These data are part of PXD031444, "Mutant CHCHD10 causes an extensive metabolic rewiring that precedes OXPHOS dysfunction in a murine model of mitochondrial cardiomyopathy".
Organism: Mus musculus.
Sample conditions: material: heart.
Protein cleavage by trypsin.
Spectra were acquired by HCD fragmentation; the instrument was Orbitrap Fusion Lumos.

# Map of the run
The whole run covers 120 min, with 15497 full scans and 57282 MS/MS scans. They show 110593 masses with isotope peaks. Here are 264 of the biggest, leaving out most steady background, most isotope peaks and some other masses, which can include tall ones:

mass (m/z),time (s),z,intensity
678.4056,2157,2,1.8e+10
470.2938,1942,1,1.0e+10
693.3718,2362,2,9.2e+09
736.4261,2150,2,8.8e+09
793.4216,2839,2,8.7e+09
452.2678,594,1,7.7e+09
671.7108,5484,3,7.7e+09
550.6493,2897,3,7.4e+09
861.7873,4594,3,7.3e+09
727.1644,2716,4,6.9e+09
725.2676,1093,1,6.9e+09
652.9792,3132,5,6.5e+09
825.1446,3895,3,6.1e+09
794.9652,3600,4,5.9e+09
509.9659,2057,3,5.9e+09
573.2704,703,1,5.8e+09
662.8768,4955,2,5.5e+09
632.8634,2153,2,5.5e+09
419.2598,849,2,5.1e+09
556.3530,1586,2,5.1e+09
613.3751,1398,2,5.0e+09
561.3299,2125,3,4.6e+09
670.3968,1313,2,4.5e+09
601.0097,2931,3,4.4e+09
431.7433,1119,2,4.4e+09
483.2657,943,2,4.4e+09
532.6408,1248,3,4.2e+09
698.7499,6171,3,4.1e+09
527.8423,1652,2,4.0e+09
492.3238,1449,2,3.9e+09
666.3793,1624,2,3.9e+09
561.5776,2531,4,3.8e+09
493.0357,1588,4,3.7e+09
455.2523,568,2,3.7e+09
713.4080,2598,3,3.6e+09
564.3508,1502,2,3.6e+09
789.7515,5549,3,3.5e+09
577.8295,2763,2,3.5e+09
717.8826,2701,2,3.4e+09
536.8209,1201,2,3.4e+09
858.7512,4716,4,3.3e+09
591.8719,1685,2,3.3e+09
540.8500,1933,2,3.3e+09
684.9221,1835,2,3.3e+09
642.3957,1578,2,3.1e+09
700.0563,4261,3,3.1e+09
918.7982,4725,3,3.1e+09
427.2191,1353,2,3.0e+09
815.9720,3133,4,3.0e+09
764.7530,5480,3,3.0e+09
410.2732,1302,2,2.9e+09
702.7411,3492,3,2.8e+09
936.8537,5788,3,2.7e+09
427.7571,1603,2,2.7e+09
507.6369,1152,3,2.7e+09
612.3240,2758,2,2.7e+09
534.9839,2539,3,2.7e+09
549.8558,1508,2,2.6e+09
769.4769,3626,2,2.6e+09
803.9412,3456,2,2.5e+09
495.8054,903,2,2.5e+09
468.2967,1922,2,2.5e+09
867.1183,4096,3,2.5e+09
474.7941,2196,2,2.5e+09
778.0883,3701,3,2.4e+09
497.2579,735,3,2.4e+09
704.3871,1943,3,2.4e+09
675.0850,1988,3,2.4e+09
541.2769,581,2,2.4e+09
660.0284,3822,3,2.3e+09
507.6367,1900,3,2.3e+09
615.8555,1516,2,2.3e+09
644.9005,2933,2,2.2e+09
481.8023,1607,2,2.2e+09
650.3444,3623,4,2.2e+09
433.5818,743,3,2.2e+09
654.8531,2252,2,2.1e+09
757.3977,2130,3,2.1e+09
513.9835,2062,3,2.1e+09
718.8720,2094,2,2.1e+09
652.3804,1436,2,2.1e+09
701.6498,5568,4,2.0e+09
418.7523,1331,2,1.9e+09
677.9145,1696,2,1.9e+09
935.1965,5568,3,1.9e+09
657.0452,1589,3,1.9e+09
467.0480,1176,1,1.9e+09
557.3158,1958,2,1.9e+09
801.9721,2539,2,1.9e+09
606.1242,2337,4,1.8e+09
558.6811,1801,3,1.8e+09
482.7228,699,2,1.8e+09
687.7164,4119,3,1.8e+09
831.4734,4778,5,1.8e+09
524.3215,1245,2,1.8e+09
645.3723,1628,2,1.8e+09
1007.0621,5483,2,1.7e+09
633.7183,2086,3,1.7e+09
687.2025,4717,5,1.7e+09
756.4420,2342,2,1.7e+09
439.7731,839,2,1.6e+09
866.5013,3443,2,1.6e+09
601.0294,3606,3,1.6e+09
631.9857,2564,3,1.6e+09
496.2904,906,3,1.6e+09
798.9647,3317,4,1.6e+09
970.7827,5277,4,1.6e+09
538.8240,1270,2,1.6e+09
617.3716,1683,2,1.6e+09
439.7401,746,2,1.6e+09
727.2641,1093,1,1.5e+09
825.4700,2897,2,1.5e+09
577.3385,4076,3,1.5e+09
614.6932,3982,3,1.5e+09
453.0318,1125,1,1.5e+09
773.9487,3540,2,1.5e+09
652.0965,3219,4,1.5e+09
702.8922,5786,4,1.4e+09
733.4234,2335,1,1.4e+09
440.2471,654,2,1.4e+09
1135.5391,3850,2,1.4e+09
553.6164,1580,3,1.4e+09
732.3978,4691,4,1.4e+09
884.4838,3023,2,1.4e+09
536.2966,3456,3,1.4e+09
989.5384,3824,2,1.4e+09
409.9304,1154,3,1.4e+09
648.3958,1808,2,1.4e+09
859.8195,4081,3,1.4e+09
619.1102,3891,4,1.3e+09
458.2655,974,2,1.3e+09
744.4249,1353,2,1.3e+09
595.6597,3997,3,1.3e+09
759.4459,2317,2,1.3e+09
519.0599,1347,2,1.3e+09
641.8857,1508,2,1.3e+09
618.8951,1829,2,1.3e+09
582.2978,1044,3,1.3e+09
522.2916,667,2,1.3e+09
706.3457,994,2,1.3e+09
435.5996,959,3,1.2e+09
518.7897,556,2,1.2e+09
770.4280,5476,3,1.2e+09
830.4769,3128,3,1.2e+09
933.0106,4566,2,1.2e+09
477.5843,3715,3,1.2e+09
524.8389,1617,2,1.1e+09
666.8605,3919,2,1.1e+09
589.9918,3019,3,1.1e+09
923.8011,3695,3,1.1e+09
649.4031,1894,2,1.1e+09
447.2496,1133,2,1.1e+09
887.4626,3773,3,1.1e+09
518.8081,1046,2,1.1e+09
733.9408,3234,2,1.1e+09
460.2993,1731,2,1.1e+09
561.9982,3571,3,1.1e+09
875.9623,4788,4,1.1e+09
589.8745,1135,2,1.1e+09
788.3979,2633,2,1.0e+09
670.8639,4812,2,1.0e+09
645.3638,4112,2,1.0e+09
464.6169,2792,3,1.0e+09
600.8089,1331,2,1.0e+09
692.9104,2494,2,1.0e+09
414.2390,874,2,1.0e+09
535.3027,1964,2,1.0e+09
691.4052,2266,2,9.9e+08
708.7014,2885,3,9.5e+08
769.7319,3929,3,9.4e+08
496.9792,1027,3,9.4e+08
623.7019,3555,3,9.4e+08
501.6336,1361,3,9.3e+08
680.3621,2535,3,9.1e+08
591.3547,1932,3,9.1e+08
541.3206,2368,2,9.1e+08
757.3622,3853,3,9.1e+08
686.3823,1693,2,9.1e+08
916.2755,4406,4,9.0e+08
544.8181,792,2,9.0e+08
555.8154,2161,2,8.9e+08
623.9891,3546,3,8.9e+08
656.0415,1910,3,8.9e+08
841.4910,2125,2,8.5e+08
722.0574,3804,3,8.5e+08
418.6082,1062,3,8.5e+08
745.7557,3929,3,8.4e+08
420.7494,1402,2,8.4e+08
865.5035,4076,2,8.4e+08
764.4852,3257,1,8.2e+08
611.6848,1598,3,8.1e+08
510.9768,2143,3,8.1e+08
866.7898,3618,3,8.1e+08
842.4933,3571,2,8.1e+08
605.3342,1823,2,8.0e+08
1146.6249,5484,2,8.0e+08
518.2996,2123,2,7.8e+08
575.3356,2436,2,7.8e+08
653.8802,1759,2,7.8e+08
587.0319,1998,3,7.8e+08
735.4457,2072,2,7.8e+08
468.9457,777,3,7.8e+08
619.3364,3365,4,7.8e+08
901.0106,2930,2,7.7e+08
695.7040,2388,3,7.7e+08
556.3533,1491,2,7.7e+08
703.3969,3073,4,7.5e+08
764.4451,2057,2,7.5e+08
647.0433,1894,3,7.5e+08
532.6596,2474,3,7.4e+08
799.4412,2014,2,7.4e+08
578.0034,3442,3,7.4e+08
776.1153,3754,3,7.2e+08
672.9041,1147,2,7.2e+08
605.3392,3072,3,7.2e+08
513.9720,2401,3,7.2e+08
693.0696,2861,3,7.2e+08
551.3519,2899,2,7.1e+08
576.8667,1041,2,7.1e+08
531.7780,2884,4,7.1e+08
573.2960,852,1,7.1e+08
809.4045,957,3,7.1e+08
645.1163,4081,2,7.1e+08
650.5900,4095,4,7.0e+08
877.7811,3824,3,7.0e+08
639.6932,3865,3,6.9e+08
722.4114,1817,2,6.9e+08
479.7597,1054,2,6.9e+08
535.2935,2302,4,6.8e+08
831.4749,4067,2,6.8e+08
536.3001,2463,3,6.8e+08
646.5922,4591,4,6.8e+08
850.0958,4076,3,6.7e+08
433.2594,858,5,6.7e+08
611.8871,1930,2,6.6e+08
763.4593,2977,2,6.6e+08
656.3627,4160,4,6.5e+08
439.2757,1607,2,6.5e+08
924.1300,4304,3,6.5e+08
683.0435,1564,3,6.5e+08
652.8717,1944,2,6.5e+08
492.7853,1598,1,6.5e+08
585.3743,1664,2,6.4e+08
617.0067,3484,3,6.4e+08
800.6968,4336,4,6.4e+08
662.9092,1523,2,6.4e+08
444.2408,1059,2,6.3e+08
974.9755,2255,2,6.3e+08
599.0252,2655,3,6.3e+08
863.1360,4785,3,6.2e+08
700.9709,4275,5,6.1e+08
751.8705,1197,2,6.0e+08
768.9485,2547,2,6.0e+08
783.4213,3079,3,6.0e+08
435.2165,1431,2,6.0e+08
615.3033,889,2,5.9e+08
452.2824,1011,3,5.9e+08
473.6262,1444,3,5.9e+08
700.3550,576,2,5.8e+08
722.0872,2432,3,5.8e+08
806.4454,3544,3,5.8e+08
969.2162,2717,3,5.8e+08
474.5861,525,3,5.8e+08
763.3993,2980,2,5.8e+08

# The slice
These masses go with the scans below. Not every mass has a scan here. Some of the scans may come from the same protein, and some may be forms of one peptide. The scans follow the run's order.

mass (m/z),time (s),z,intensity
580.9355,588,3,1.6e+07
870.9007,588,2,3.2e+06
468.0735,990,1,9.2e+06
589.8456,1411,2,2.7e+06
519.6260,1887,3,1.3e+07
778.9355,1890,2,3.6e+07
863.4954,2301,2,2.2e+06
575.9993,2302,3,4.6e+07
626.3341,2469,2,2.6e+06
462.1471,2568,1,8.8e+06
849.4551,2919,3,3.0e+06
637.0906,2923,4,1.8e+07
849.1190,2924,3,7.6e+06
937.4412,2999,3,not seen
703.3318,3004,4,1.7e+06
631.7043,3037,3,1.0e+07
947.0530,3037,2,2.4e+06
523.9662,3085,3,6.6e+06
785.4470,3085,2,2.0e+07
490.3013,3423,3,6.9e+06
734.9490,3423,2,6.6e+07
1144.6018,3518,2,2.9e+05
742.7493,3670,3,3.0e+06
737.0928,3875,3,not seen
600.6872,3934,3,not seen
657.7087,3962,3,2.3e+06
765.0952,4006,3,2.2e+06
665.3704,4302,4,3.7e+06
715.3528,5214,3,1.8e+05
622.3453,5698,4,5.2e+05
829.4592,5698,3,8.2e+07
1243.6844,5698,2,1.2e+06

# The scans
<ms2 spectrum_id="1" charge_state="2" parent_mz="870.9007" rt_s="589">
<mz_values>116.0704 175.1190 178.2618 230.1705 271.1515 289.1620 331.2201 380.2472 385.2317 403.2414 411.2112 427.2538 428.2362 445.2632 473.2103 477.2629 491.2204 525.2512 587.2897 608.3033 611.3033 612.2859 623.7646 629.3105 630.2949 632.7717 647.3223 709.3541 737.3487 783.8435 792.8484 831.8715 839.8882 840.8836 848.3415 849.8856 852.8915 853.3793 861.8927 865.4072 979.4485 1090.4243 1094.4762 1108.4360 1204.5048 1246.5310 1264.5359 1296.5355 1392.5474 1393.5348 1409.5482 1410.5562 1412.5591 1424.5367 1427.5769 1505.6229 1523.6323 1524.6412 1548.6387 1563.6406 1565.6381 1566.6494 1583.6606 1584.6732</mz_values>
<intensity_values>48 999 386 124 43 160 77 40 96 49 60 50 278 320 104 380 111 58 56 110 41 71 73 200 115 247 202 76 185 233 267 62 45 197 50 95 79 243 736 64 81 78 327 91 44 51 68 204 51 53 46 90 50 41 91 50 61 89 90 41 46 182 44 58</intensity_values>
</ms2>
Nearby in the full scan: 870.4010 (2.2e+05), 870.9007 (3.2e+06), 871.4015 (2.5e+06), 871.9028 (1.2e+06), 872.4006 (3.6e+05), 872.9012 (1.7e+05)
Fragment annotation:
175.1190  y1
331.2201  y2
445.2632  y3
647.3223  y5
1264.5359  y10
632.7717  y10²⁺
477.2629  b2
608.3033  b3
737.3487  b4
865.4072  b5
979.4485  b6
1094.4762  b7
1296.5355  b9
783.8435  b11²⁺
427.2538  y3-H2O
428.2362  y3-NH3
629.3105  y5-H2O
630.2949  y5-NH3
1246.5310  y10-H2O
623.7646  y10-H2O²⁺
709.3541  a4
861.8927  precursor-H2O²⁺
271.1515  int NR
473.2103  int SDNR
Top hit: [TMTpro]-GDMEQNDSDNRR [99%]
Protein: Ras GTPase-activating protein-binding protein 2 (G3bp2, P97379)

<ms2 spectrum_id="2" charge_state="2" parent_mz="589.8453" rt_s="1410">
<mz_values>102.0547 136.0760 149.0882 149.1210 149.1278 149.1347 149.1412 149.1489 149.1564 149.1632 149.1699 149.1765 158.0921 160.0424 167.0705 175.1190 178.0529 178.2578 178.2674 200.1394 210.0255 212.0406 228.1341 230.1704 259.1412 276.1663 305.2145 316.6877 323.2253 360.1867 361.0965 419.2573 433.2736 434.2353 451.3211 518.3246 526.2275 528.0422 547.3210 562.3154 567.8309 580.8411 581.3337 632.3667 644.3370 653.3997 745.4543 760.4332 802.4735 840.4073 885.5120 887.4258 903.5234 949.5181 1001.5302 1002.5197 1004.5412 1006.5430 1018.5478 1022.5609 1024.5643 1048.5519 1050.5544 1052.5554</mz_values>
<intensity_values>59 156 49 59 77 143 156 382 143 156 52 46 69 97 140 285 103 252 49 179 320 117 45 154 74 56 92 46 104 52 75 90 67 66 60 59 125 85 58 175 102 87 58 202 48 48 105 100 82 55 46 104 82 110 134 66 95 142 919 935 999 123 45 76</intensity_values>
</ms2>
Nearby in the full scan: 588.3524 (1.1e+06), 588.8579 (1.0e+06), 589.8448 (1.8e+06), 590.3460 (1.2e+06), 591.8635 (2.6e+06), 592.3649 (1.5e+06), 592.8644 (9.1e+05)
Fragment annotation:
175.1190  y1
276.1663  y2
434.2353  y4
547.3210  y5
760.4332  y7
419.2573  b1
518.3246  b2
632.3667  b3
745.4543  b4
802.4735  b5
903.5234  b6
158.0921  y1-NH3
259.1412  y2-NH3
360.1867  y3-NH3
644.3370  y6-NH3
885.5120  b6-H2O
580.8411  precursor-H2O²⁺
581.3337  precursor-NH3²⁺
305.2145  whole tag
Top hit: [TMTpro]-NVNLGTTR [99%]
Protein: CLIP-associating protein 1 (Clasp1, Q80TV8)

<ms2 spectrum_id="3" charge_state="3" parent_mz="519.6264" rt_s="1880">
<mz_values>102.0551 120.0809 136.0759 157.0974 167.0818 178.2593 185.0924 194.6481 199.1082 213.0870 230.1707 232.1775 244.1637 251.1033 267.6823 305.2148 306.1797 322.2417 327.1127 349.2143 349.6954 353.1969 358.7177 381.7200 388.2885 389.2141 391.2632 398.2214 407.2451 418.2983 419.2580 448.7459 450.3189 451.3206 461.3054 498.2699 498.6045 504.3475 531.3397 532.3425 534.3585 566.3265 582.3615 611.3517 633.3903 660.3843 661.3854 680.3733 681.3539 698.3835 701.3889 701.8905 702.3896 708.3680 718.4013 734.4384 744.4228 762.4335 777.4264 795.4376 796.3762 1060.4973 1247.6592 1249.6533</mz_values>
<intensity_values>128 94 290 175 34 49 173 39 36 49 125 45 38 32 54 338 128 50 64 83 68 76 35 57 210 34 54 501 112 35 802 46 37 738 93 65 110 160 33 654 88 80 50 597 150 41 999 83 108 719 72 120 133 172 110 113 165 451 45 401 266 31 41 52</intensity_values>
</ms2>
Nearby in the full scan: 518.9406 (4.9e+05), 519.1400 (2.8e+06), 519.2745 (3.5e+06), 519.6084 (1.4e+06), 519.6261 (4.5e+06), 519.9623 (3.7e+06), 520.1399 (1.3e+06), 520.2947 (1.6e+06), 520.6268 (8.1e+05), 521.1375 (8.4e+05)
Fragment annotation:
451.3206  y1
611.3517  y2
306.1797  y2²⁺
698.3835  y3
349.6954  y3²⁺
795.4376  y4
398.2214  y4²⁺
448.7459  y5²⁺
419.2580  b1
532.3425  b2
661.3854  b3
762.4335  b4
680.3733  y3-H2O
681.3539  y3-NH3
777.4264  y4-H2O
389.2141  y4-H2O²⁺
744.4228  b4-H2O
391.2632  a1
504.3475  a2
633.3903  a3
734.4384  a4
157.0974  int PS-CO
167.0818  int PS-H2O
185.0924  int PS
199.1082  int TP
102.0551  Imm-E
305.2148  whole tag
Top hit: [TMTpro]-NLETPSC[Carbamidomethyl]K[TMTpro] [99%]
Protein: Adenylate kinase 2, mitochondrial (Ak2, Q9WTP6)

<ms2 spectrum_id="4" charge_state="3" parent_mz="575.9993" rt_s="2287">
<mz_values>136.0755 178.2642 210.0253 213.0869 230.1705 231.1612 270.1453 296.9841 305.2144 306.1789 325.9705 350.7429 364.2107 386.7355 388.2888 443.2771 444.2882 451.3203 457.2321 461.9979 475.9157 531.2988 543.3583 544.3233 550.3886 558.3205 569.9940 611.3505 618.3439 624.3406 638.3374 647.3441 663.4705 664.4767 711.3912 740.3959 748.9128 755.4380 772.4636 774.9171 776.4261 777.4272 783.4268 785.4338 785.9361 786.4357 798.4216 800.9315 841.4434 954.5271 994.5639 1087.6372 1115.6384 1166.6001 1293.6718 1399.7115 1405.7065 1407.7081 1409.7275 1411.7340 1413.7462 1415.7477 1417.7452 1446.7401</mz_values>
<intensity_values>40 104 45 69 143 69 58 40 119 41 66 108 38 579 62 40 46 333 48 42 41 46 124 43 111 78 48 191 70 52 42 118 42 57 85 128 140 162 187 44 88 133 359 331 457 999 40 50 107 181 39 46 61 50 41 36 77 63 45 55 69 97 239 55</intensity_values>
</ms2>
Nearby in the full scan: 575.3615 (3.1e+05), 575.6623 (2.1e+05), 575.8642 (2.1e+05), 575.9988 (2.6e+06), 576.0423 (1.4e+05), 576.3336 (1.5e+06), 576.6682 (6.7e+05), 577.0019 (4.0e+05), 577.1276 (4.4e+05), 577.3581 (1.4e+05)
Fragment annotation:
451.3203  y1
611.3505  y2
306.1789  y2²⁺
740.3959  y3
841.4434  y4
954.5271  y5
1166.6001  y7
231.1612  b1²⁺
772.4636  b4
386.7355  b4²⁺
443.2771  b5²⁺
1115.6384  b7
558.3205  b7²⁺
638.3374  b8²⁺
624.3406  y8-H2O²⁺
543.3583  b2-NH3
755.4380  b4-NH3
1087.6372  a7
569.9940  precursor-H2O³⁺
305.2144  whole tag
Top hit: [TMTpro]-RVPDITEC[Carbamidomethyl]K[TMTpro] [99%]
Protein: NADH dehydrogenase [ubiquinone] 1 beta subcomplex subunit 10 (Ndufb10, Q9DCS9)

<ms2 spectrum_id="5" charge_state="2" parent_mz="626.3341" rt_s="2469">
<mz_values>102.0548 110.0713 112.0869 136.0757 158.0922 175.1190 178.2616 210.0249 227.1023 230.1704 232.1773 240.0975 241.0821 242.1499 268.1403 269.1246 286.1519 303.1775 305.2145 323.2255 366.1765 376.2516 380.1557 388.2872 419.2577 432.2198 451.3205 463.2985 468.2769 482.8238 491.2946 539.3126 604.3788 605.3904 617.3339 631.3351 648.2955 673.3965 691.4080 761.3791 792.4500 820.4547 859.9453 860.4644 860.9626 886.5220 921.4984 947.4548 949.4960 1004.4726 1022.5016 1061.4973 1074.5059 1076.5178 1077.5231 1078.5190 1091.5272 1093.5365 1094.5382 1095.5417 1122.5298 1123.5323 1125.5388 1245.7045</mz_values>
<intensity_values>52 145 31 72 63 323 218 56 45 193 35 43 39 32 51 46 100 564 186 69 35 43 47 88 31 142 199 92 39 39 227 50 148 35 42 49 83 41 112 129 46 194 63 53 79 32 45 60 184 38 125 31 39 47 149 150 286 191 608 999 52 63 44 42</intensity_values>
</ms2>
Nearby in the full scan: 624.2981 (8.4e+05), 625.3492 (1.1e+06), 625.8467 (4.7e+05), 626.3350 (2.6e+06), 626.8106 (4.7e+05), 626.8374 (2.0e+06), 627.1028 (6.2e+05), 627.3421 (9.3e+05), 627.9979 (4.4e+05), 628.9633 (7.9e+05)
Fragment annotation:
175.1190  y1
303.1775  y2
432.2198  y3
648.2955  y5
761.3791  y6
491.2946  b1
604.3788  b2
691.4080  b3
820.4547  b4
949.4960  b5
158.0922  y1-NH3
286.1519  y2-NH3
673.3965  b3-H2O
463.2985  a1
921.4984  a5
617.3339  precursor-H2O²⁺
102.0548  Imm-E
112.0869  Imm-R-NH3
305.2145  whole tag
Top hit: [TMTpro]-WLSEEQR [90%]
Protein: Complement C5 (C5, P06684)

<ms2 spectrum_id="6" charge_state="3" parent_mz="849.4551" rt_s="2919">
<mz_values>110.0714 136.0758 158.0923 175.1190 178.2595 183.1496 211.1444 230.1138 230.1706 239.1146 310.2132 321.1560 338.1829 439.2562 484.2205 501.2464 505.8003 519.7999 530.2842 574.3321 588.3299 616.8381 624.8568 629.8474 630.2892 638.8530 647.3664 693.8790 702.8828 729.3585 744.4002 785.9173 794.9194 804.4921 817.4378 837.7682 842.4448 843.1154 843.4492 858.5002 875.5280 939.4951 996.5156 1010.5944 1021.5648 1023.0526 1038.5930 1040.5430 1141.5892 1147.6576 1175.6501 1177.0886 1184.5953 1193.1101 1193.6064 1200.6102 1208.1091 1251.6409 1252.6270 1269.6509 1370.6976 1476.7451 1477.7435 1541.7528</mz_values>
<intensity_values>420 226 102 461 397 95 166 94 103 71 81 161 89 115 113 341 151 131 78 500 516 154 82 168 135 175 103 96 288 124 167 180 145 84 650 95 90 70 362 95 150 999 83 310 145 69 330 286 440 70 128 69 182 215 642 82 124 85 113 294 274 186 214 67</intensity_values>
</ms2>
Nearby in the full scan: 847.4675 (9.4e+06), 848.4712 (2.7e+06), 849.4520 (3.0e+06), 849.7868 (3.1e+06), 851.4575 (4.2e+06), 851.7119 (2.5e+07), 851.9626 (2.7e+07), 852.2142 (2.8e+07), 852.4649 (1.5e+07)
Fragment annotation:
175.1190  y1
338.1829  y2
501.2464  y3
630.2892  y4
729.3585  y5
842.4448  y6
939.4951  y7
1040.5430  y8
1141.5892  y9
1269.6509  y10
1370.6976  y11
804.4921  b4
875.5280  b5
1038.5930  b6
519.7999  b6²⁺
1175.6501  b7
588.3299  b7²⁺
638.8530  b8²⁺
702.8828  b9²⁺
1023.0526  b15²⁺
158.0923  y1-NH3
321.1560  y2-NH3
484.2205  y3-NH3
1251.6409  y10-H2O
1252.6270  y10-NH3
858.5002  b5-NH3
1021.5648  b6-NH3
629.8474  b8-H2O²⁺
693.8790  b9-H2O²⁺
744.4002  b10-H2O²⁺
794.9194  b11-H2O²⁺
1010.5944  a6
1147.6576  a7
843.1154  precursor-H2O³⁺
843.4492  precursor-NH3³⁺
183.1496  int PL-CO
211.1444  int PL
230.1138  int TQ
239.1146  int HT
310.2132  int PLV
439.2562  int PLVE
110.0714  Imm-H
136.0758  Imm-Y
Top hit: [TMTpro]-TRLEAYHTQTTPLVEYYR at M+1 [99%]
Protein: Adenylate kinase 2, mitochondrial (Ak2, Q9WTP6)

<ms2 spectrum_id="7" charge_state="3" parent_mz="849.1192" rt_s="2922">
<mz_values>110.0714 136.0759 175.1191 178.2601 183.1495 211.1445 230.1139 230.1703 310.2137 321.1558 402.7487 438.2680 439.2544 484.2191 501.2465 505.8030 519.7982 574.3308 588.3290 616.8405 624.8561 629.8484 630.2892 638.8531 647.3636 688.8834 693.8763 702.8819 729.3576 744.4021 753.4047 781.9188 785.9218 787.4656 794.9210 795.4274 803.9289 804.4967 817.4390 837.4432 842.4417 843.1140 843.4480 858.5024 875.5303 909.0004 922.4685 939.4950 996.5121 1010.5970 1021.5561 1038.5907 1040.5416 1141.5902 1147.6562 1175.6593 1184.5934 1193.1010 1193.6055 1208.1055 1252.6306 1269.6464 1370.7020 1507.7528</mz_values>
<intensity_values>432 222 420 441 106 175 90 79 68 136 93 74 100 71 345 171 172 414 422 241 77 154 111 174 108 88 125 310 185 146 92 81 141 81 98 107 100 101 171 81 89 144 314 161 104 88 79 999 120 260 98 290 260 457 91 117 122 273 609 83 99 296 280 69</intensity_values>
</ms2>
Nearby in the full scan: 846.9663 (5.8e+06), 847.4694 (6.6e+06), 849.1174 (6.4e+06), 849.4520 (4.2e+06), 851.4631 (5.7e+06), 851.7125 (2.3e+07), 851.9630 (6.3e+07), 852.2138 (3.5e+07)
Fragment annotation:
175.1191  y1
501.2465  y3
630.2892  y4
729.3576  y5
842.4417  y6
939.4950  y7
1040.5416  y8
1141.5902  y9
1269.6464  y10
1370.7020  y11
1507.7528  y12
804.4967  b4
402.7487  b4²⁺
875.5303  b5
438.2680  b5²⁺
1038.5907  b6
519.7982  b6²⁺
1175.6593  b7
588.3290  b7²⁺
638.8531  b8²⁺
702.8819  b9²⁺
753.4047  b10²⁺
803.9289  b11²⁺
909.0004  b13²⁺
321.1558  y2-NH3
484.2191  y3-NH3
922.4685  y7-NH3
1252.6306  y10-NH3
787.4656  b4-NH3
858.5024  b5-NH3
1021.5561  b6-NH3
629.8484  b8-H2O²⁺
693.8763  b9-H2O²⁺
744.4021  b10-H2O²⁺
794.9210  b11-H2O²⁺
1010.5970  a6
1147.6562  a7
843.1140  precursor-H2O³⁺
843.4480  precursor-NH3³⁺
183.1495  int PL-CO
211.1445  int PL
230.1139  int TQ
310.2137  int PLV
439.2544  int PLVE
110.0714  Imm-H
136.0759  Imm-Y
795.4274  b11-H2O²⁺ 13C
Top hit: [TMTpro]-TRLEAYHTQTTPLVEYYR [99%]
Protein: Adenylate kinase 2, mitochondrial (Ak2, Q9WTP6)

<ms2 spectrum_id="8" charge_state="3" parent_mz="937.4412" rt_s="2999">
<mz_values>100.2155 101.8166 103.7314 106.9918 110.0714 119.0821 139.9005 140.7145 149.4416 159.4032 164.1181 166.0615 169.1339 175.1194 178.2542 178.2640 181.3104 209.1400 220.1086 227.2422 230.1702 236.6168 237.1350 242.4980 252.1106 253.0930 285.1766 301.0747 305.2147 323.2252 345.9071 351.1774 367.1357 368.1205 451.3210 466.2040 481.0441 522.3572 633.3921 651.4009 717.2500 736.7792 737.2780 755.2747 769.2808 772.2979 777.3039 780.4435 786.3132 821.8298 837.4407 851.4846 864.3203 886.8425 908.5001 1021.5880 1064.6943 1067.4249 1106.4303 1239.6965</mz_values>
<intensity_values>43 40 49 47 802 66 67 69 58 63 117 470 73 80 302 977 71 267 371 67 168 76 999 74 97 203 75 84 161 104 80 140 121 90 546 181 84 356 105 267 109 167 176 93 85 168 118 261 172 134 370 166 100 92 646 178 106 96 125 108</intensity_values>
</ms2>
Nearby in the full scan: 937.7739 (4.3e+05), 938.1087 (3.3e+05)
Fragment annotation:
451.3210  y1
522.3572  y2
651.4009  y3
780.4435  y4
851.4846  y5
908.5001  y6
1021.5880  y7
1239.6965  y9
237.1350  b2
351.1774  b3
466.2040  b4
786.3132  b13²⁺
821.8298  b14²⁺
633.3921  y3-H2O
777.3039  b13-H2O²⁺
209.1400  a2
252.1106  int HN
253.0930  int DH
367.1357  int HND
368.1205  int DHD
110.0714  Imm-H
305.2147  whole tag
Top hit: VHNDAQNFDYDHDAFLGAEEAK[TMTpro] [99%]
Protein: Calumenin (Calu, O35887)

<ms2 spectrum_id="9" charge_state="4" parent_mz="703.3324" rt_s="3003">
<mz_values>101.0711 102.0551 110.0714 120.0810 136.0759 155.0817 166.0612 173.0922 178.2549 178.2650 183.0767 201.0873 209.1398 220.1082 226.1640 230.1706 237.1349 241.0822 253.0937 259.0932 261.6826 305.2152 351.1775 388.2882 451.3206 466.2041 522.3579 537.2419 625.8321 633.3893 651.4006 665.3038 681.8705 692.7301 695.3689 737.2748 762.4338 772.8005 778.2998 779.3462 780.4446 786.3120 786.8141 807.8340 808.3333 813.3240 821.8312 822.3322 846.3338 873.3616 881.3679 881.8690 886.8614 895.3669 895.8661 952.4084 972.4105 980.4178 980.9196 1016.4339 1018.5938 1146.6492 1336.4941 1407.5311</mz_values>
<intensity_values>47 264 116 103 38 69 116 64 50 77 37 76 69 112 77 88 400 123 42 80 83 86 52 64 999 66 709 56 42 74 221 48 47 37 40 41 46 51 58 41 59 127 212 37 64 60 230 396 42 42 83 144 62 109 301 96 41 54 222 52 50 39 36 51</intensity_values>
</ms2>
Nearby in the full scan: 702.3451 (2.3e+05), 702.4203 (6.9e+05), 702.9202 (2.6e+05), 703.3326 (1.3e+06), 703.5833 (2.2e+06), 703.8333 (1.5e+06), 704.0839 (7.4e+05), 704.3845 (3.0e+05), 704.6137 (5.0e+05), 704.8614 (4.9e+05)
Same neutral mass as scan 8, in a different charge state and at about the same time. The peaks in common include that scan's b3, b4, b13²⁺, b14²⁺, y1, y2, y3 and y4.
Fragment annotation:
451.3206  y1
226.1640  y1²⁺
522.3579  y2
261.6826  y2²⁺
651.4006  y3
780.4446  y4
237.1349  b2
351.1775  b3
466.2041  b4
537.2419  b5
665.3038  b6
779.3462  b7
786.3120  b13²⁺
821.8312  b14²⁺
895.3669  b15²⁺
980.4178  b17²⁺
633.3893  y3-H2O
762.4338  y4-H2O
813.3240  b14-NH3²⁺
209.1398  a2
173.0922  int AE-CO
183.0767  int AE-H2O
201.0873  int AE
241.0822  int EE-H2O
253.0937  int DH
259.0932  int EE
101.0711  Imm-Q
102.0551  Imm-E
110.0714  Imm-H
120.0810  Imm-F
136.0759  Imm-Y
305.2152  whole tag
786.8141  b13²⁺ 13C
822.3322  b14²⁺ 13C
Top hit: VHNDAQNFDYDHDAFLGAEEAK[TMTpro] [99%]
Protein: Calumenin (Calu, O35887)

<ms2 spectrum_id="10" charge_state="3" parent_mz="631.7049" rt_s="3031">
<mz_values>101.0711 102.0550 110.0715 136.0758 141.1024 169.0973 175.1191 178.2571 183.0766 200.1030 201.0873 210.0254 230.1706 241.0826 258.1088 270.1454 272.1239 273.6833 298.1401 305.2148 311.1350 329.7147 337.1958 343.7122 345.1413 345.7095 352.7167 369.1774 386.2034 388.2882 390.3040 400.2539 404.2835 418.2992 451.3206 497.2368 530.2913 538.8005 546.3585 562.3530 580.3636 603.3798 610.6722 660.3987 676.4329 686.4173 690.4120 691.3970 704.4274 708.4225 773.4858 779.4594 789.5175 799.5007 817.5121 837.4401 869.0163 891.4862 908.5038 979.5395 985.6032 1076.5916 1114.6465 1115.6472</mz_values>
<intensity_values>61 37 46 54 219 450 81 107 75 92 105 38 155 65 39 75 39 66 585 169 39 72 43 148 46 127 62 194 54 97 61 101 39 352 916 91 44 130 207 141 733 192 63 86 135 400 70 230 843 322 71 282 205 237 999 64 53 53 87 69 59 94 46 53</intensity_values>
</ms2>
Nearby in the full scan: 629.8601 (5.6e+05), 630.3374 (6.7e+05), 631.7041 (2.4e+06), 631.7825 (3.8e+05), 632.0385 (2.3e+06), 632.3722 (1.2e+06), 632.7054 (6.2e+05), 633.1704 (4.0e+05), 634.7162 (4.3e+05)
Fragment annotation:
451.3206  y1
580.3636  y2
708.4225  y3
779.4594  y4
908.5038  y5
979.5395  y6
1076.5916  y7
538.8005  y7²⁺
418.2992  b1
546.3585  b2
603.3798  b3
704.4274  b4
817.5121  b5
985.6032  b7
1114.6465  b8
562.3530  y2-H2O
690.4120  y3-H2O
691.3970  y3-NH3
345.7095  y3-H2O²⁺
530.2913  y7-NH3²⁺
686.4173  b4-H2O
799.5007  b5-H2O
390.3040  a1
676.4329  a4
789.5175  a5
141.1024  int PA-CO
169.0973  int PA
183.0766  int AE-H2O
200.1030  int AQ
201.0873  int AE
258.1088  int QE
272.1239  int AEA
298.1401  int PAE
369.1774  int PAEA
497.2368  int PAEAQ
101.0711  Imm-Q
102.0550  Imm-E
305.2148  whole tag
1115.6472  b8 13C
Top hit: [TMTpro]-LQGTLPAEAQEK[TMTpro] [99%]
Protein: Complement C5 (C5, P06684)

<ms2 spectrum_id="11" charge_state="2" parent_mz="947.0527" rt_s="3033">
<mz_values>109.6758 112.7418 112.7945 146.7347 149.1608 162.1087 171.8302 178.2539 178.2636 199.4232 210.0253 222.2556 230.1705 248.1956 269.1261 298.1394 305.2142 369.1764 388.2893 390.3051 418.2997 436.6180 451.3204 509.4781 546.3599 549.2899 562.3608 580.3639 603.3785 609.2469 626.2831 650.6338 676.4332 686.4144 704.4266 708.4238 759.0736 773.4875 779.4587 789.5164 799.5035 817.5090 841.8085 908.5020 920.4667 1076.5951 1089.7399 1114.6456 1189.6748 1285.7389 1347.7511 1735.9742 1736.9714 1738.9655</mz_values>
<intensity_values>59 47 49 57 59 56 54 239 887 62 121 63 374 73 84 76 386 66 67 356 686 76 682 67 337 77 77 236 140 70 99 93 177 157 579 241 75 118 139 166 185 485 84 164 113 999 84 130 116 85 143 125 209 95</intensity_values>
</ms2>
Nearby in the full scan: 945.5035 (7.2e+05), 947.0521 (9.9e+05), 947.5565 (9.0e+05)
The same neutral mass as scan 10, at another charge and at about the same time. The peaks in common include that scan's b5, b8, y1, y2, y3, y4, y5 and y7.
Fragment annotation:
451.3204  y1
580.3639  y2
708.4238  y3
779.4587  y4
908.5020  y5
1076.5951  y7
1189.6748  y8
1347.7511  y10
418.2997  b1
546.3599  b2
603.3785  b3
704.4266  b4
817.5090  b5
1114.6456  b8
686.4144  b4-H2O
799.5035  b5-H2O
390.3051  a1
676.4332  a4
789.5164  a5
298.1394  int PAE
369.1764  int PAEA
626.2831  int PAEAQE
305.2142  whole tag
Top hit: [TMTpro]-LQGTLPAEAQEK[TMTpro] [99%]
Protein: Complement C5 (C5, P06684)

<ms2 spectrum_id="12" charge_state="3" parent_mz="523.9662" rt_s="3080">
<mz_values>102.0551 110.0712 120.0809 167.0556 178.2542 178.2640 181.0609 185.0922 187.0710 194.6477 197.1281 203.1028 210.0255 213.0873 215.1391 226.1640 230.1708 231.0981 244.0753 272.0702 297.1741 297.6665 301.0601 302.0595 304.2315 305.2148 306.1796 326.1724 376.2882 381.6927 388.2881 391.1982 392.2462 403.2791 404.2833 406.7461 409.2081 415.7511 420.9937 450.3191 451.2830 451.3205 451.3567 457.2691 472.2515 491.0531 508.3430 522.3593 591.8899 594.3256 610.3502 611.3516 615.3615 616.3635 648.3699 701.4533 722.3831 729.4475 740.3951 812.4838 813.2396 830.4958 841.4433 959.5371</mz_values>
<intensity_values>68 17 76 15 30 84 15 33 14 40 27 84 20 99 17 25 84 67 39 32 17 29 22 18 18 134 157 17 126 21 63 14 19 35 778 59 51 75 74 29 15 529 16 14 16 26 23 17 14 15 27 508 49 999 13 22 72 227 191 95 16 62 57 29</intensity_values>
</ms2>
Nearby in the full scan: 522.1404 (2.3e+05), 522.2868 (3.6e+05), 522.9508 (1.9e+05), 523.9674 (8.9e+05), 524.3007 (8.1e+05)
Compared with scan 4, this peptide measures about 156.10 Da lighter. The peaks in common include scan 4's y1, y2, y2²⁺, y3 and y4. Moved by the same mass: scan 4's b4 to 616.3635 (b3 here), b7 to 959.5371 (b6 here).
Fragment annotation:
451.3205  y1
226.1640  y1²⁺
611.3516  y2
306.1796  y2²⁺
740.3951  y3
841.4433  y4
404.2833  b1
616.3635  b3
729.4475  b4
830.4958  b5
959.5371  b6
594.3256  y2-NH3
297.6665  y2-NH3²⁺
722.3831  y3-H2O
812.4838  b5-H2O
376.2882  a1
701.4533  a4
185.0922  int PD-CO
197.1281  int IT-H2O
203.1028  int TE-CO
213.0873  int PD
215.1391  int IT
231.0981  int TE
326.1724  int PDI
102.0551  Imm-E
305.2148  whole tag
Top hit: [TMTpro]-VPDITEC[Carbamidomethyl]K[TMTpro] [99%]
Protein: NADH dehydrogenase [ubiquinone] 1 beta subcomplex subunit 10 (Ndufb10, Q9DCS9)

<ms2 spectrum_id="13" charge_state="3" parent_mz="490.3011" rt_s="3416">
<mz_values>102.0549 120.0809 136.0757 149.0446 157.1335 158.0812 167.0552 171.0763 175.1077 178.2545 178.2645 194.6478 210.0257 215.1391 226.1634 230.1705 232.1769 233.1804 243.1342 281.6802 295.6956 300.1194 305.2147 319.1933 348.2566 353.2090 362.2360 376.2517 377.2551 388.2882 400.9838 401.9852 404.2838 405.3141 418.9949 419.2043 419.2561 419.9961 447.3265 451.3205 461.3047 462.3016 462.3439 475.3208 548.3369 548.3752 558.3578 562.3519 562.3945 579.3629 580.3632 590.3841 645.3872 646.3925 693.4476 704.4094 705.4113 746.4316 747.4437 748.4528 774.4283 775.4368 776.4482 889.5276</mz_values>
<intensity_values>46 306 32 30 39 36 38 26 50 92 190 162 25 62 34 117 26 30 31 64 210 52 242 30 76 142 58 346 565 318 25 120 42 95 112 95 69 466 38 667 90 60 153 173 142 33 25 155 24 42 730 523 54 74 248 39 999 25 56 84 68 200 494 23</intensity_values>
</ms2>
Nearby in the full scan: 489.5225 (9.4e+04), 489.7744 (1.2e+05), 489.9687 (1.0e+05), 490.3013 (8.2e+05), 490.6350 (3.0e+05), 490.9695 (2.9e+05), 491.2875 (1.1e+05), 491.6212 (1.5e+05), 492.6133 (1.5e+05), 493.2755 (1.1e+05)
Fragment annotation:
451.3205  y1
226.1634  y1²⁺
580.3632  y2
693.4476  y3
362.2360  b1
475.3208  b2
705.4113  b4
776.4482  b5
889.5276  b6
562.3519  y2-H2O
281.6802  y2-H2O²⁺
558.3578  b3-H2O
447.3265  a2
548.3752  a3
748.4528  a5
102.0549  Imm-E
305.2147  whole tag
Top hit: [TMTpro]-GLTEAIEK[TMTpro] [90%]
Protein: a variant or close relative of CLIP-associating protein 1 (Clasp1, Q80TV8)

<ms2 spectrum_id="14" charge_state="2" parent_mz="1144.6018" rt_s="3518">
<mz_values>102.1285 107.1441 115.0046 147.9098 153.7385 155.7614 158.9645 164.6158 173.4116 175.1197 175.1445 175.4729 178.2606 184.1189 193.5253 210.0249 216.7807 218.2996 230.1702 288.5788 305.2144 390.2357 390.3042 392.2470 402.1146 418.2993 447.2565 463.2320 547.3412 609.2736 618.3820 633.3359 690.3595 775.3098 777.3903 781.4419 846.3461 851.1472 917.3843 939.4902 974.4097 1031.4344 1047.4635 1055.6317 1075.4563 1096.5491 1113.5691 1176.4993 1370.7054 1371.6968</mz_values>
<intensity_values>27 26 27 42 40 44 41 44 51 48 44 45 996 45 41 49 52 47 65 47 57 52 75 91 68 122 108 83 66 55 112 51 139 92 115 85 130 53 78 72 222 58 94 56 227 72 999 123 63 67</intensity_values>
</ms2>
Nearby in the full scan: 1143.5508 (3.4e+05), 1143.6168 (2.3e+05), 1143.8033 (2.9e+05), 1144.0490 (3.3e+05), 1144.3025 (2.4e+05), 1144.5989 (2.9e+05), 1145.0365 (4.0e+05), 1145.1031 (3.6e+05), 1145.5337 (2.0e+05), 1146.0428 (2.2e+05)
Against scan 7, the neutral mass is about 257.15 Da lighter. The peaks in common include that scan's y1, y7 and y11. Moved by the same mass: scan 7's b4 to 547.3412 (b2 here), b5 to 618.3820 (b3 here), b6 to 781.4419 (b4 here).
Fragment annotation:
175.1197  y1
939.4902  y7
1370.7054  y11
418.2993  b1
547.3412  b2
618.3820  b3
781.4419  b4
390.3042  a1
305.2144  whole tag
Top hit: [TMTpro]-LEAYHTQTTPLVEYYR [90%]
Protein: Adenylate kinase 2, mitochondrial (Ak2, Q9WTP6)

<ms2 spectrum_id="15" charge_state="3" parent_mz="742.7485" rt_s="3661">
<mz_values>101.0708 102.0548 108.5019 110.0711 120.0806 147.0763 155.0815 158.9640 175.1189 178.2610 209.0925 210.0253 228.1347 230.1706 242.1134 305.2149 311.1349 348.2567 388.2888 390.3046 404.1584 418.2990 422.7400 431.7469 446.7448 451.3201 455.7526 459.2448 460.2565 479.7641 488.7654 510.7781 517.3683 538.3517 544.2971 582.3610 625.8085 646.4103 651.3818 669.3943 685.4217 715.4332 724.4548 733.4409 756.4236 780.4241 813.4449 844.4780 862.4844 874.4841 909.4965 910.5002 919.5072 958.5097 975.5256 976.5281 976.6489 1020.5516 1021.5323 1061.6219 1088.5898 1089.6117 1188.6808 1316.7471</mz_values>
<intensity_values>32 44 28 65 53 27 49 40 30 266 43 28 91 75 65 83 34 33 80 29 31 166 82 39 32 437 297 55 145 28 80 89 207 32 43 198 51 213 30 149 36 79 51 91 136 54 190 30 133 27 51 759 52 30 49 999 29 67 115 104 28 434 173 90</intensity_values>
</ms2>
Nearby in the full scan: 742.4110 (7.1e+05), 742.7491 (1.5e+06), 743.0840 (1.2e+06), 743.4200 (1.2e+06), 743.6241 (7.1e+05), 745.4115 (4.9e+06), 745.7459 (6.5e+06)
Fragment annotation:
451.3201  y1
582.3610  y2
669.3943  y3
756.4236  y4
813.4449  y5
910.5002  y6
455.7526  y6²⁺
418.2990  b1
517.3683  b2
646.4103  b3
733.4409  b4
862.4844  b5
919.5072  b6
976.5281  b7
1089.6117  b8
1188.6808  b9
1316.7471  b10
651.3818  y3-H2O
446.7448  y6-H2O²⁺
1020.5516  y7-H2O
1021.5323  y7-NH3
510.7781  y7-H2O²⁺
715.4332  b4-H2O
844.4780  b5-H2O
958.5097  b7-H2O
390.3046  a1
1061.6219  a8
155.0815  int PG
228.1347  int VQ
242.1134  int PGS
101.0708  Imm-Q
102.0548  Imm-E
305.2149  whole tag
Top hit: [TMTpro]-LVESEGGLVQPGSSMK[TMTpro] [99%]
Protein: Immunoglobulin heavy variable 5-16 (Ighv5-16, A0A0B4J1P4)

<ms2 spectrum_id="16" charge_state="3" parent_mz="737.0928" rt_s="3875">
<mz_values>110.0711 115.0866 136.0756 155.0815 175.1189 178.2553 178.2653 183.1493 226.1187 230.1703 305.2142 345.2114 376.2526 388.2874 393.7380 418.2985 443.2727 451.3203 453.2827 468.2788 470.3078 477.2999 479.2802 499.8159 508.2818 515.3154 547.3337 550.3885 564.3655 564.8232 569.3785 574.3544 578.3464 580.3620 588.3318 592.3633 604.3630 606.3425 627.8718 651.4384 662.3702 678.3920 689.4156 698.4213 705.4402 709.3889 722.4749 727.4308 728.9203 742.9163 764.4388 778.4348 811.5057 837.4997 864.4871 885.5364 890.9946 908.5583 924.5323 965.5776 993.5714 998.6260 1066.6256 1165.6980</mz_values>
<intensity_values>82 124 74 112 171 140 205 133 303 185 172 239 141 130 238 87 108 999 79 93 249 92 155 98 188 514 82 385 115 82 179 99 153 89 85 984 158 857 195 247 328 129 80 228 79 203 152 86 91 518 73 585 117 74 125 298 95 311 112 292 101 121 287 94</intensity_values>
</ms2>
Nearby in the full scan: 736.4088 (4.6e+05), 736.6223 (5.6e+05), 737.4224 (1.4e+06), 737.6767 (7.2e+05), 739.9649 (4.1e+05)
Fragment annotation:
451.3203  y1
550.3885  y2
651.4384  y3
722.4749  y4
837.4997  y5
924.5323  y6
479.2802  b2
592.3633  b3
689.4156  b4
885.5364  b6
998.6260  b7
705.4402  y4-NH3
574.3544  b3-H2O
564.3655  a3
468.2788  int PVLGT
305.2142  whole tag
Top hit: [TMTpro]-SSLPPVLGTESDATVK[TMTpro] [99%]
Protein: Myosin light chain kinase, smooth muscle (Mylk, Q6PDN3)

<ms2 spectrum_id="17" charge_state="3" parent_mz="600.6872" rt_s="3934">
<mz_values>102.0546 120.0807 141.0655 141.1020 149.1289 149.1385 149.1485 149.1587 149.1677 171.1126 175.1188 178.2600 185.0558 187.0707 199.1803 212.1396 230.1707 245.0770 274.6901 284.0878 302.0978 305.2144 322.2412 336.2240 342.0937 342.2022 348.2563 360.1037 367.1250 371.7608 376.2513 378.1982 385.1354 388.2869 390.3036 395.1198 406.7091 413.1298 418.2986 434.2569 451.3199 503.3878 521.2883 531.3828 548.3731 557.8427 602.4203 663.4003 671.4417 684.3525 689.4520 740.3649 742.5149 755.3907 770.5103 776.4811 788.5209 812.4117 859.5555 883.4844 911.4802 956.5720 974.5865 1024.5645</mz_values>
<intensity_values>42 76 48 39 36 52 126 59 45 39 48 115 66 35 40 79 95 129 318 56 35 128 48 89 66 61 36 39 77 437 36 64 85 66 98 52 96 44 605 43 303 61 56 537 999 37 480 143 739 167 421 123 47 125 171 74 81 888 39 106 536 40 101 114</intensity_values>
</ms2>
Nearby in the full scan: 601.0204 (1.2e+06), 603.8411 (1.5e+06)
Fragment annotation:
451.3199  y1
548.3731  y2
274.6901  y2²⁺
663.4003  y3
776.4811  y4
434.2569  b1
521.2883  b2
684.3525  b3
755.3907  b4
812.4117  b5
911.4802  b6
1024.5645  b7
883.4844  a6
342.2022  int ILD
102.0546  Imm-E
305.2144  whole tag
Top hit: [TMTpro]-ESYAGVILDPK[TMTpro] [99%]
Protein: Complement C5 (C5, P06684)

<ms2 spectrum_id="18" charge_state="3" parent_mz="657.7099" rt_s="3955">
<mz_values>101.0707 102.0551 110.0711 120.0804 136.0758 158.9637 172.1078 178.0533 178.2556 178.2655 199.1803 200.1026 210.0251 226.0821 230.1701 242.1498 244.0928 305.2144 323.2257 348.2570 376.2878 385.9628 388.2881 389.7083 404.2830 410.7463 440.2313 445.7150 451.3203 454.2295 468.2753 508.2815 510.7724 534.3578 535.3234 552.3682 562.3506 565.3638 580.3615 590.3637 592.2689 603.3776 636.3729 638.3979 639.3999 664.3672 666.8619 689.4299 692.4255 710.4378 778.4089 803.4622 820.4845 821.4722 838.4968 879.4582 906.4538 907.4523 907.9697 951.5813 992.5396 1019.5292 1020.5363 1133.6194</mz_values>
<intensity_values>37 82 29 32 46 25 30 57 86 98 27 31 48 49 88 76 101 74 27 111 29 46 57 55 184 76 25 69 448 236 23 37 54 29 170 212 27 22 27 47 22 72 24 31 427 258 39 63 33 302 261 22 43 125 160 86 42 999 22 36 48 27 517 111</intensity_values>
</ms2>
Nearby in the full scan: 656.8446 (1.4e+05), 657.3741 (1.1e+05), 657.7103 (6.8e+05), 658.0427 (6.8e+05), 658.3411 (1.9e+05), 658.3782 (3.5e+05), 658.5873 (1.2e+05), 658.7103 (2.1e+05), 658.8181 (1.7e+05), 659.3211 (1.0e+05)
Fragment annotation:
451.3203  y1
552.3682  y2
639.3999  y3
710.4378  y4
838.4968  y5
951.5813  y6
404.2830  b1
535.3234  b2
664.3672  b3
778.4089  b4
907.4523  b5
1020.5363  b6
1133.6194  b7
534.3578  y2-H2O
692.4255  y4-H2O
820.4845  y5-H2O
821.4722  y5-NH3
410.7463  y5-H2O²⁺
376.2878  a1
636.3729  a3
879.4582  a5
992.5396  a6
172.1078  int QA-CO
200.1026  int QA
226.0821  int EN-H2O
242.1498  int IQ
244.0928  int EN
101.0707  Imm-Q
102.0551  Imm-E
305.2144  whole tag
Top hit: [TMTpro]-VMENELIQASTK[TMTpro] [99%]
Protein: T-cell activation inhibitor, mitochondrial (TCAIM, Q66JZ4)

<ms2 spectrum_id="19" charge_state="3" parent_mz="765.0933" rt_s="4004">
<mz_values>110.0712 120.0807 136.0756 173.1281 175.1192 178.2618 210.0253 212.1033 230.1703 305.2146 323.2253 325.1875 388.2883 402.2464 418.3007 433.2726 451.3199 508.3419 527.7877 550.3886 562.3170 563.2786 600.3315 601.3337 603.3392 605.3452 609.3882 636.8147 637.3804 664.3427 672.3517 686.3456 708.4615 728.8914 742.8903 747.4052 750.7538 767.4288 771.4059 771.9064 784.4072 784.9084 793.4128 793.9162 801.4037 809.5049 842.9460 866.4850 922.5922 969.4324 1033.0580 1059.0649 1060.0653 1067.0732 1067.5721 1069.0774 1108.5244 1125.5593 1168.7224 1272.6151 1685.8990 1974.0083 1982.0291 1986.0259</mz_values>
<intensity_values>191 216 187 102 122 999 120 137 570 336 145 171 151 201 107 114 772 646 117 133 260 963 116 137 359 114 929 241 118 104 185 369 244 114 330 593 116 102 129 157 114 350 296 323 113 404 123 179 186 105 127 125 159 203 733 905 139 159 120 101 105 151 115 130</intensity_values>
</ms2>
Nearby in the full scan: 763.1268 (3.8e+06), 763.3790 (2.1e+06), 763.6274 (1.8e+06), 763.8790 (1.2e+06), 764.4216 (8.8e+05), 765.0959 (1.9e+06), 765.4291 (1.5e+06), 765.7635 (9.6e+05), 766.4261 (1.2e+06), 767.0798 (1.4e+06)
Fragment annotation:
451.3199  y1
508.3419  y2
609.3882  y3
708.4615  y4
809.5049  y5
922.5922  y6
1168.7224  y8
866.4850  y12²⁺
433.2726  b1
562.3170  b2
1125.5593  b6
563.2786  b6²⁺
1272.6151  b7
636.8147  b7²⁺
686.3456  b8²⁺
742.8903  b9²⁺
793.4128  b10²⁺
842.9460  b11²⁺
1108.5244  b6-NH3
784.4072  b10-H2O²⁺
784.9084  b10-NH3²⁺
120.0807  Imm-F
136.0756  Imm-Y
305.2146  whole tag
793.9162  b10²⁺ 13C
Top hit: [TMTpro]-QEYREDFVLTVTGK[TMTpro] [99%]
Protein: Nuclear factor 1 B-type (Nfib, P97863)

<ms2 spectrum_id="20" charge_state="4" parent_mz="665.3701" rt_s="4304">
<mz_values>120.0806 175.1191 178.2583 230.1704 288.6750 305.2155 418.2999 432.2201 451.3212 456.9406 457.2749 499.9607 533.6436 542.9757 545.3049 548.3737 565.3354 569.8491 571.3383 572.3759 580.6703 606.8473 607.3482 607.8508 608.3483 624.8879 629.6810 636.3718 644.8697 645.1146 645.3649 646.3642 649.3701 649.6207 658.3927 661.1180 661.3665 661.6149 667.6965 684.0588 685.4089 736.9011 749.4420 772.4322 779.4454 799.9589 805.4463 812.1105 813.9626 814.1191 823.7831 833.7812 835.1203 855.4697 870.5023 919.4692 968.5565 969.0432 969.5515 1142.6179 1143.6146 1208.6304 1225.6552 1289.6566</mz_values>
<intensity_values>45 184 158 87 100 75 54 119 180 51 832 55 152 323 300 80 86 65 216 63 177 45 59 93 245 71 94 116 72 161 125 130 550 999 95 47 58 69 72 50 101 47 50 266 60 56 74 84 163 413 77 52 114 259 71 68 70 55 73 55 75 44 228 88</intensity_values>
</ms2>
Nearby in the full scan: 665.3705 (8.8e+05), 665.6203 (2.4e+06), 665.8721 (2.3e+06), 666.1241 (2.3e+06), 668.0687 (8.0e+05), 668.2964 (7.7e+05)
Fragment annotation:
175.1191  y1
432.2201  y3
545.3049  y4
658.3927  y5
772.4322  y6
919.4692  y7
1289.6566  y10
288.6750  b2²⁺
685.4089  b6²⁺
457.2749  b6³⁺
749.4420  b7²⁺
499.9607  b7³⁺
813.9626  b8²⁺
542.9757  b8³⁺
870.5023  b9²⁺
580.6703  b9³⁺
629.6810  b10³⁺
667.6965  b11³⁺
855.4697  y7-CH4SO
968.5565  y8-CH4SO
1225.6552  y10-CH4SO
569.8491  b4-NH3²⁺
805.4463  b8-NH3²⁺
649.3701  precursor-CH4SO⁴⁺
661.1180  precursor-NH3⁴⁺
120.0806  Imm-F
305.2155  whole tag
649.6207  precursor-CH4SO⁴⁺ 13C
661.3665  precursor-NH3⁴⁺ 13C
661.6149  precursor-NH3⁴⁺ 13C2
969.5515  y8-CH4SO 13C
Top hit: [TMTpro]-RDFK[TMTpro]VDQEIM[Oxidation]NIIQER [99%]
Protein: NADH dehydrogenase [ubiquinone] 1 beta subcomplex subunit 10 (Ndufb10, Q9DCS9)

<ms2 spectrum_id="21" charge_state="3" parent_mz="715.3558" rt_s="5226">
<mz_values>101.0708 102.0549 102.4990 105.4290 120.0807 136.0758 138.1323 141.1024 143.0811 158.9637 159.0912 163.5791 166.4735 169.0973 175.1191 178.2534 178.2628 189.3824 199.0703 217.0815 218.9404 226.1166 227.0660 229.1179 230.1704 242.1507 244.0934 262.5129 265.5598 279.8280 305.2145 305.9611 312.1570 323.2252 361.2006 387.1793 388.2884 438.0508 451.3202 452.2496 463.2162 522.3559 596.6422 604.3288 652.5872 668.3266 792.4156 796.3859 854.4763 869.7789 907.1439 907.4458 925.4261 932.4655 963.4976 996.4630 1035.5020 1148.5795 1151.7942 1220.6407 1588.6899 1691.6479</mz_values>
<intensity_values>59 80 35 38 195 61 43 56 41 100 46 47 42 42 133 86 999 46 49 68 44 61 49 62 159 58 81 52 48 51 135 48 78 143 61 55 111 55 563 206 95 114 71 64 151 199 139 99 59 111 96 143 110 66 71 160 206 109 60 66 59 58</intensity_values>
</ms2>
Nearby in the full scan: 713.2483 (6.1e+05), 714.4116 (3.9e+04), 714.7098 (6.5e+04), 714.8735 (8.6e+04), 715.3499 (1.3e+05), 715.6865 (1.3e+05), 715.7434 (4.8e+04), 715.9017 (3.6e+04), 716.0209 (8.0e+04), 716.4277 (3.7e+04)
Fragment annotation:
175.1191  y1
361.2006  y2
792.4156  y5
907.4458  y6
1035.5020  y7
1148.5795  y8
452.2496  b1
668.3266  b3
796.3859  b4
925.4261  b5
996.4630  b6
604.3288  b3-CH4SO
932.4655  b6-CH4SO
101.0708  Imm-Q
102.0549  Imm-E
159.0912  Imm-W
305.2145  whole tag
Top hit: [TMTpro]-M[Oxidation]TDQEAIQDLW[Trp->Kynurenin]QWR [80%]; or [TMTpro]-M[Oxidation]TDQEAIQDLWQW[Trp->Kynurenin]R [5%]
Localization is not certain.
Protein: Nucleophosmin (Npm1, Q61937)

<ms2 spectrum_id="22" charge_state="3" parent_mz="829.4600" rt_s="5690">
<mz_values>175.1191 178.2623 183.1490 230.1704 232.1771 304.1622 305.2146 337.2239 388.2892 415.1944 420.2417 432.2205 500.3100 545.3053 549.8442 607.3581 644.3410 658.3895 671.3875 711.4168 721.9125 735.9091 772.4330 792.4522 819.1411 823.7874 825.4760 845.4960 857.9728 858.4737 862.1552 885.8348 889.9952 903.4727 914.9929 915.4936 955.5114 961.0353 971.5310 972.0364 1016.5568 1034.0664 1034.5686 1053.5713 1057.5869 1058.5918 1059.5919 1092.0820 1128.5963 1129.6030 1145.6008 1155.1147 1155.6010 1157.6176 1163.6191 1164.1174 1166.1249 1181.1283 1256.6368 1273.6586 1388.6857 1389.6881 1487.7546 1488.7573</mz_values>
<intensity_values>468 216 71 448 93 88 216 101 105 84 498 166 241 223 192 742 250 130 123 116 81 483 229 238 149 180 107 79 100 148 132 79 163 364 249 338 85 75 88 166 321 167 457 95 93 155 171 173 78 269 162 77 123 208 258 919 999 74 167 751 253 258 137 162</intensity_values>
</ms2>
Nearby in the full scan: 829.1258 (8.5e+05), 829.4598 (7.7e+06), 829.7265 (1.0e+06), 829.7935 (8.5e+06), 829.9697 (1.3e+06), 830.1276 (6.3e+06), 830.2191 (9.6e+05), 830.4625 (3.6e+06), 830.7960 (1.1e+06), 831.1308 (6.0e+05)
Against scan 20, the neutral mass is about 172.09 Da lighter. Shared peaks include scan 20's y1, y3, y4, y5 and y6.
Fragment annotation:
175.1191  y1
304.1622  y2
432.2205  y3
545.3053  y4
658.3895  y5
772.4330  y6
903.4727  y7
1016.5568  y8
1145.6008  y9
1273.6586  y10
1388.6857  y11
1487.7546  y12
1034.0664  y14²⁺
420.2417  b1
500.3100  b3²⁺
549.8442  b4²⁺
607.3581  b5²⁺
671.3875  b6²⁺
735.9091  b7²⁺
792.4522  b8²⁺
857.9728  b9²⁺
914.9929  b10²⁺
971.5310  b11²⁺
415.1944  y3-NH3
1256.6368  y10-NH3
823.7874  precursor-NH3³⁺
305.2146  whole tag
858.4737  b9²⁺ 13C
915.4936  b10²⁺ 13C
972.0364  b11²⁺ 13C
1389.6881  y11 13C
1488.7573  y12 13C
Top hit: [TMTpro]-DFK[TMTpro]VDQEIMNIIQER [99%]
Protein: NADH dehydrogenase [ubiquinone] 1 beta subcomplex subunit 10 (Ndufb10, Q9DCS9)

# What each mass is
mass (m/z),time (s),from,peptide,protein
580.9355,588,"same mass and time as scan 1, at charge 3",[TMTpro]-GDMEQNDSDNRR,G3bp2
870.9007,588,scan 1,[TMTpro]-GDMEQNDSDNRR,G3bp2
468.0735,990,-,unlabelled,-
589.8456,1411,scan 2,[TMTpro]-NVNLGTTR,Clasp1
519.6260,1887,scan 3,[TMTpro]-NLETPSC[Carbamidomethyl]K[TMTpro],Ak2
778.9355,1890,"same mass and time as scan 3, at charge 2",[TMTpro]-NLETPSC[Carbamidomethyl]K[TMTpro],Ak2
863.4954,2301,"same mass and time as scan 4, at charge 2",[TMTpro]-RVPDITEC[Carbamidomethyl]K[TMTpro],Ndufb10
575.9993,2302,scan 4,[TMTpro]-RVPDITEC[Carbamidomethyl]K[TMTpro],Ndufb10
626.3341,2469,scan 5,[TMTpro]-WLSEEQR,C5
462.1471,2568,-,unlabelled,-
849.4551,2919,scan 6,[TMTpro]-TRLEAYHTQTTPLVEYYR at M+1,Ak2
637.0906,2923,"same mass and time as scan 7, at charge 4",[TMTpro]-TRLEAYHTQTTPLVEYYR,Ak2
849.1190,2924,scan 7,[TMTpro]-TRLEAYHTQTTPLVEYYR,Ak2
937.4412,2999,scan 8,VHNDAQNFDYDHDAFLGAEEAK[TMTpro],Calu
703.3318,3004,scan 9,VHNDAQNFDYDHDAFLGAEEAK[TMTpro],Calu
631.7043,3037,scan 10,[TMTpro]-LQGTLPAEAQEK[TMTpro],C5
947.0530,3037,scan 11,[TMTpro]-LQGTLPAEAQEK[TMTpro],C5
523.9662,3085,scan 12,[TMTpro]-VPDITEC[Carbamidomethyl]K[TMTpro],Ndufb10
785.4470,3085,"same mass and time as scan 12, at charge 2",[TMTpro]-VPDITEC[Carbamidomethyl]K[TMTpro],Ndufb10
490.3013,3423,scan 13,[TMTpro]-GLTEAIEK[TMTpro],a variant or close relative of Clasp1
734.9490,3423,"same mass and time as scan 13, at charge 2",[TMTpro]-GLTEAIEK[TMTpro],a variant or close relative of Clasp1
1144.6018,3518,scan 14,[TMTpro]-LEAYHTQTTPLVEYYR,Ak2
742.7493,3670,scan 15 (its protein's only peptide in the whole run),[TMTpro]-LVESEGGLVQPGSSMK[TMTpro],Ighv5-16 (rests on one peptide)
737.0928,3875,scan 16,[TMTpro]-SSLPPVLGTESDATVK[TMTpro],Mylk
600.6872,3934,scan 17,[TMTpro]-ESYAGVILDPK[TMTpro],C5
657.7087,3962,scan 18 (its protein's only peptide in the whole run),[TMTpro]-VMENELIQASTK[TMTpro],TCAIM (rests on one peptide)
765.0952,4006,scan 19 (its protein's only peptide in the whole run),[TMTpro]-QEYREDFVLTVTGK[TMTpro],Nfib (rests on one peptide)
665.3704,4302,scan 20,[TMTpro]-RDFK[TMTpro]VDQEIM[Oxidation]NIIQER,Ndufb10
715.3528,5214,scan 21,[TMTpro]-M[Oxidation]TDQEAIQDLW[Trp->Kynurenin]QWR (site uncertain),Npm1
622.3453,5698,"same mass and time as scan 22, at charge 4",[TMTpro]-DFK[TMTpro]VDQEIMNIIQER,Ndufb10
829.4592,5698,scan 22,[TMTpro]-DFK[TMTpro]VDQEIMNIIQER,Ndufb10
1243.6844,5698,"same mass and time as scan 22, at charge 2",[TMTpro]-DFK[TMTpro]VDQEIMNIIQER,Ndufb10

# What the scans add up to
- Scans 2 and 13: 2 peptides of CLIP-associating protein 1 (Clasp1, Q80TV8) or of its close relatives.
- Scans 3, 6, 7 and 14: 3 peptides of Adenylate kinase 2, mitochondrial (Ak2, Q9WTP6). These scans cover residues 86-93 and 185-202 of its 239 residues.
- Scans 4, 12, 20 and 22: 4 peptides of NADH dehydrogenase [ubiquinone] 1 beta subcomplex subunit 10 (Ndufb10, Q9DCS9). These scans cover residues 70-78 and 94-109 of its 176 residues.
- Scans 5, 10, 11 and 17: 3 peptides of Complement C5 (C5, P06684). These scans cover residues 941-951, 1133-1144 and 1277-1283 of its 1680 residues.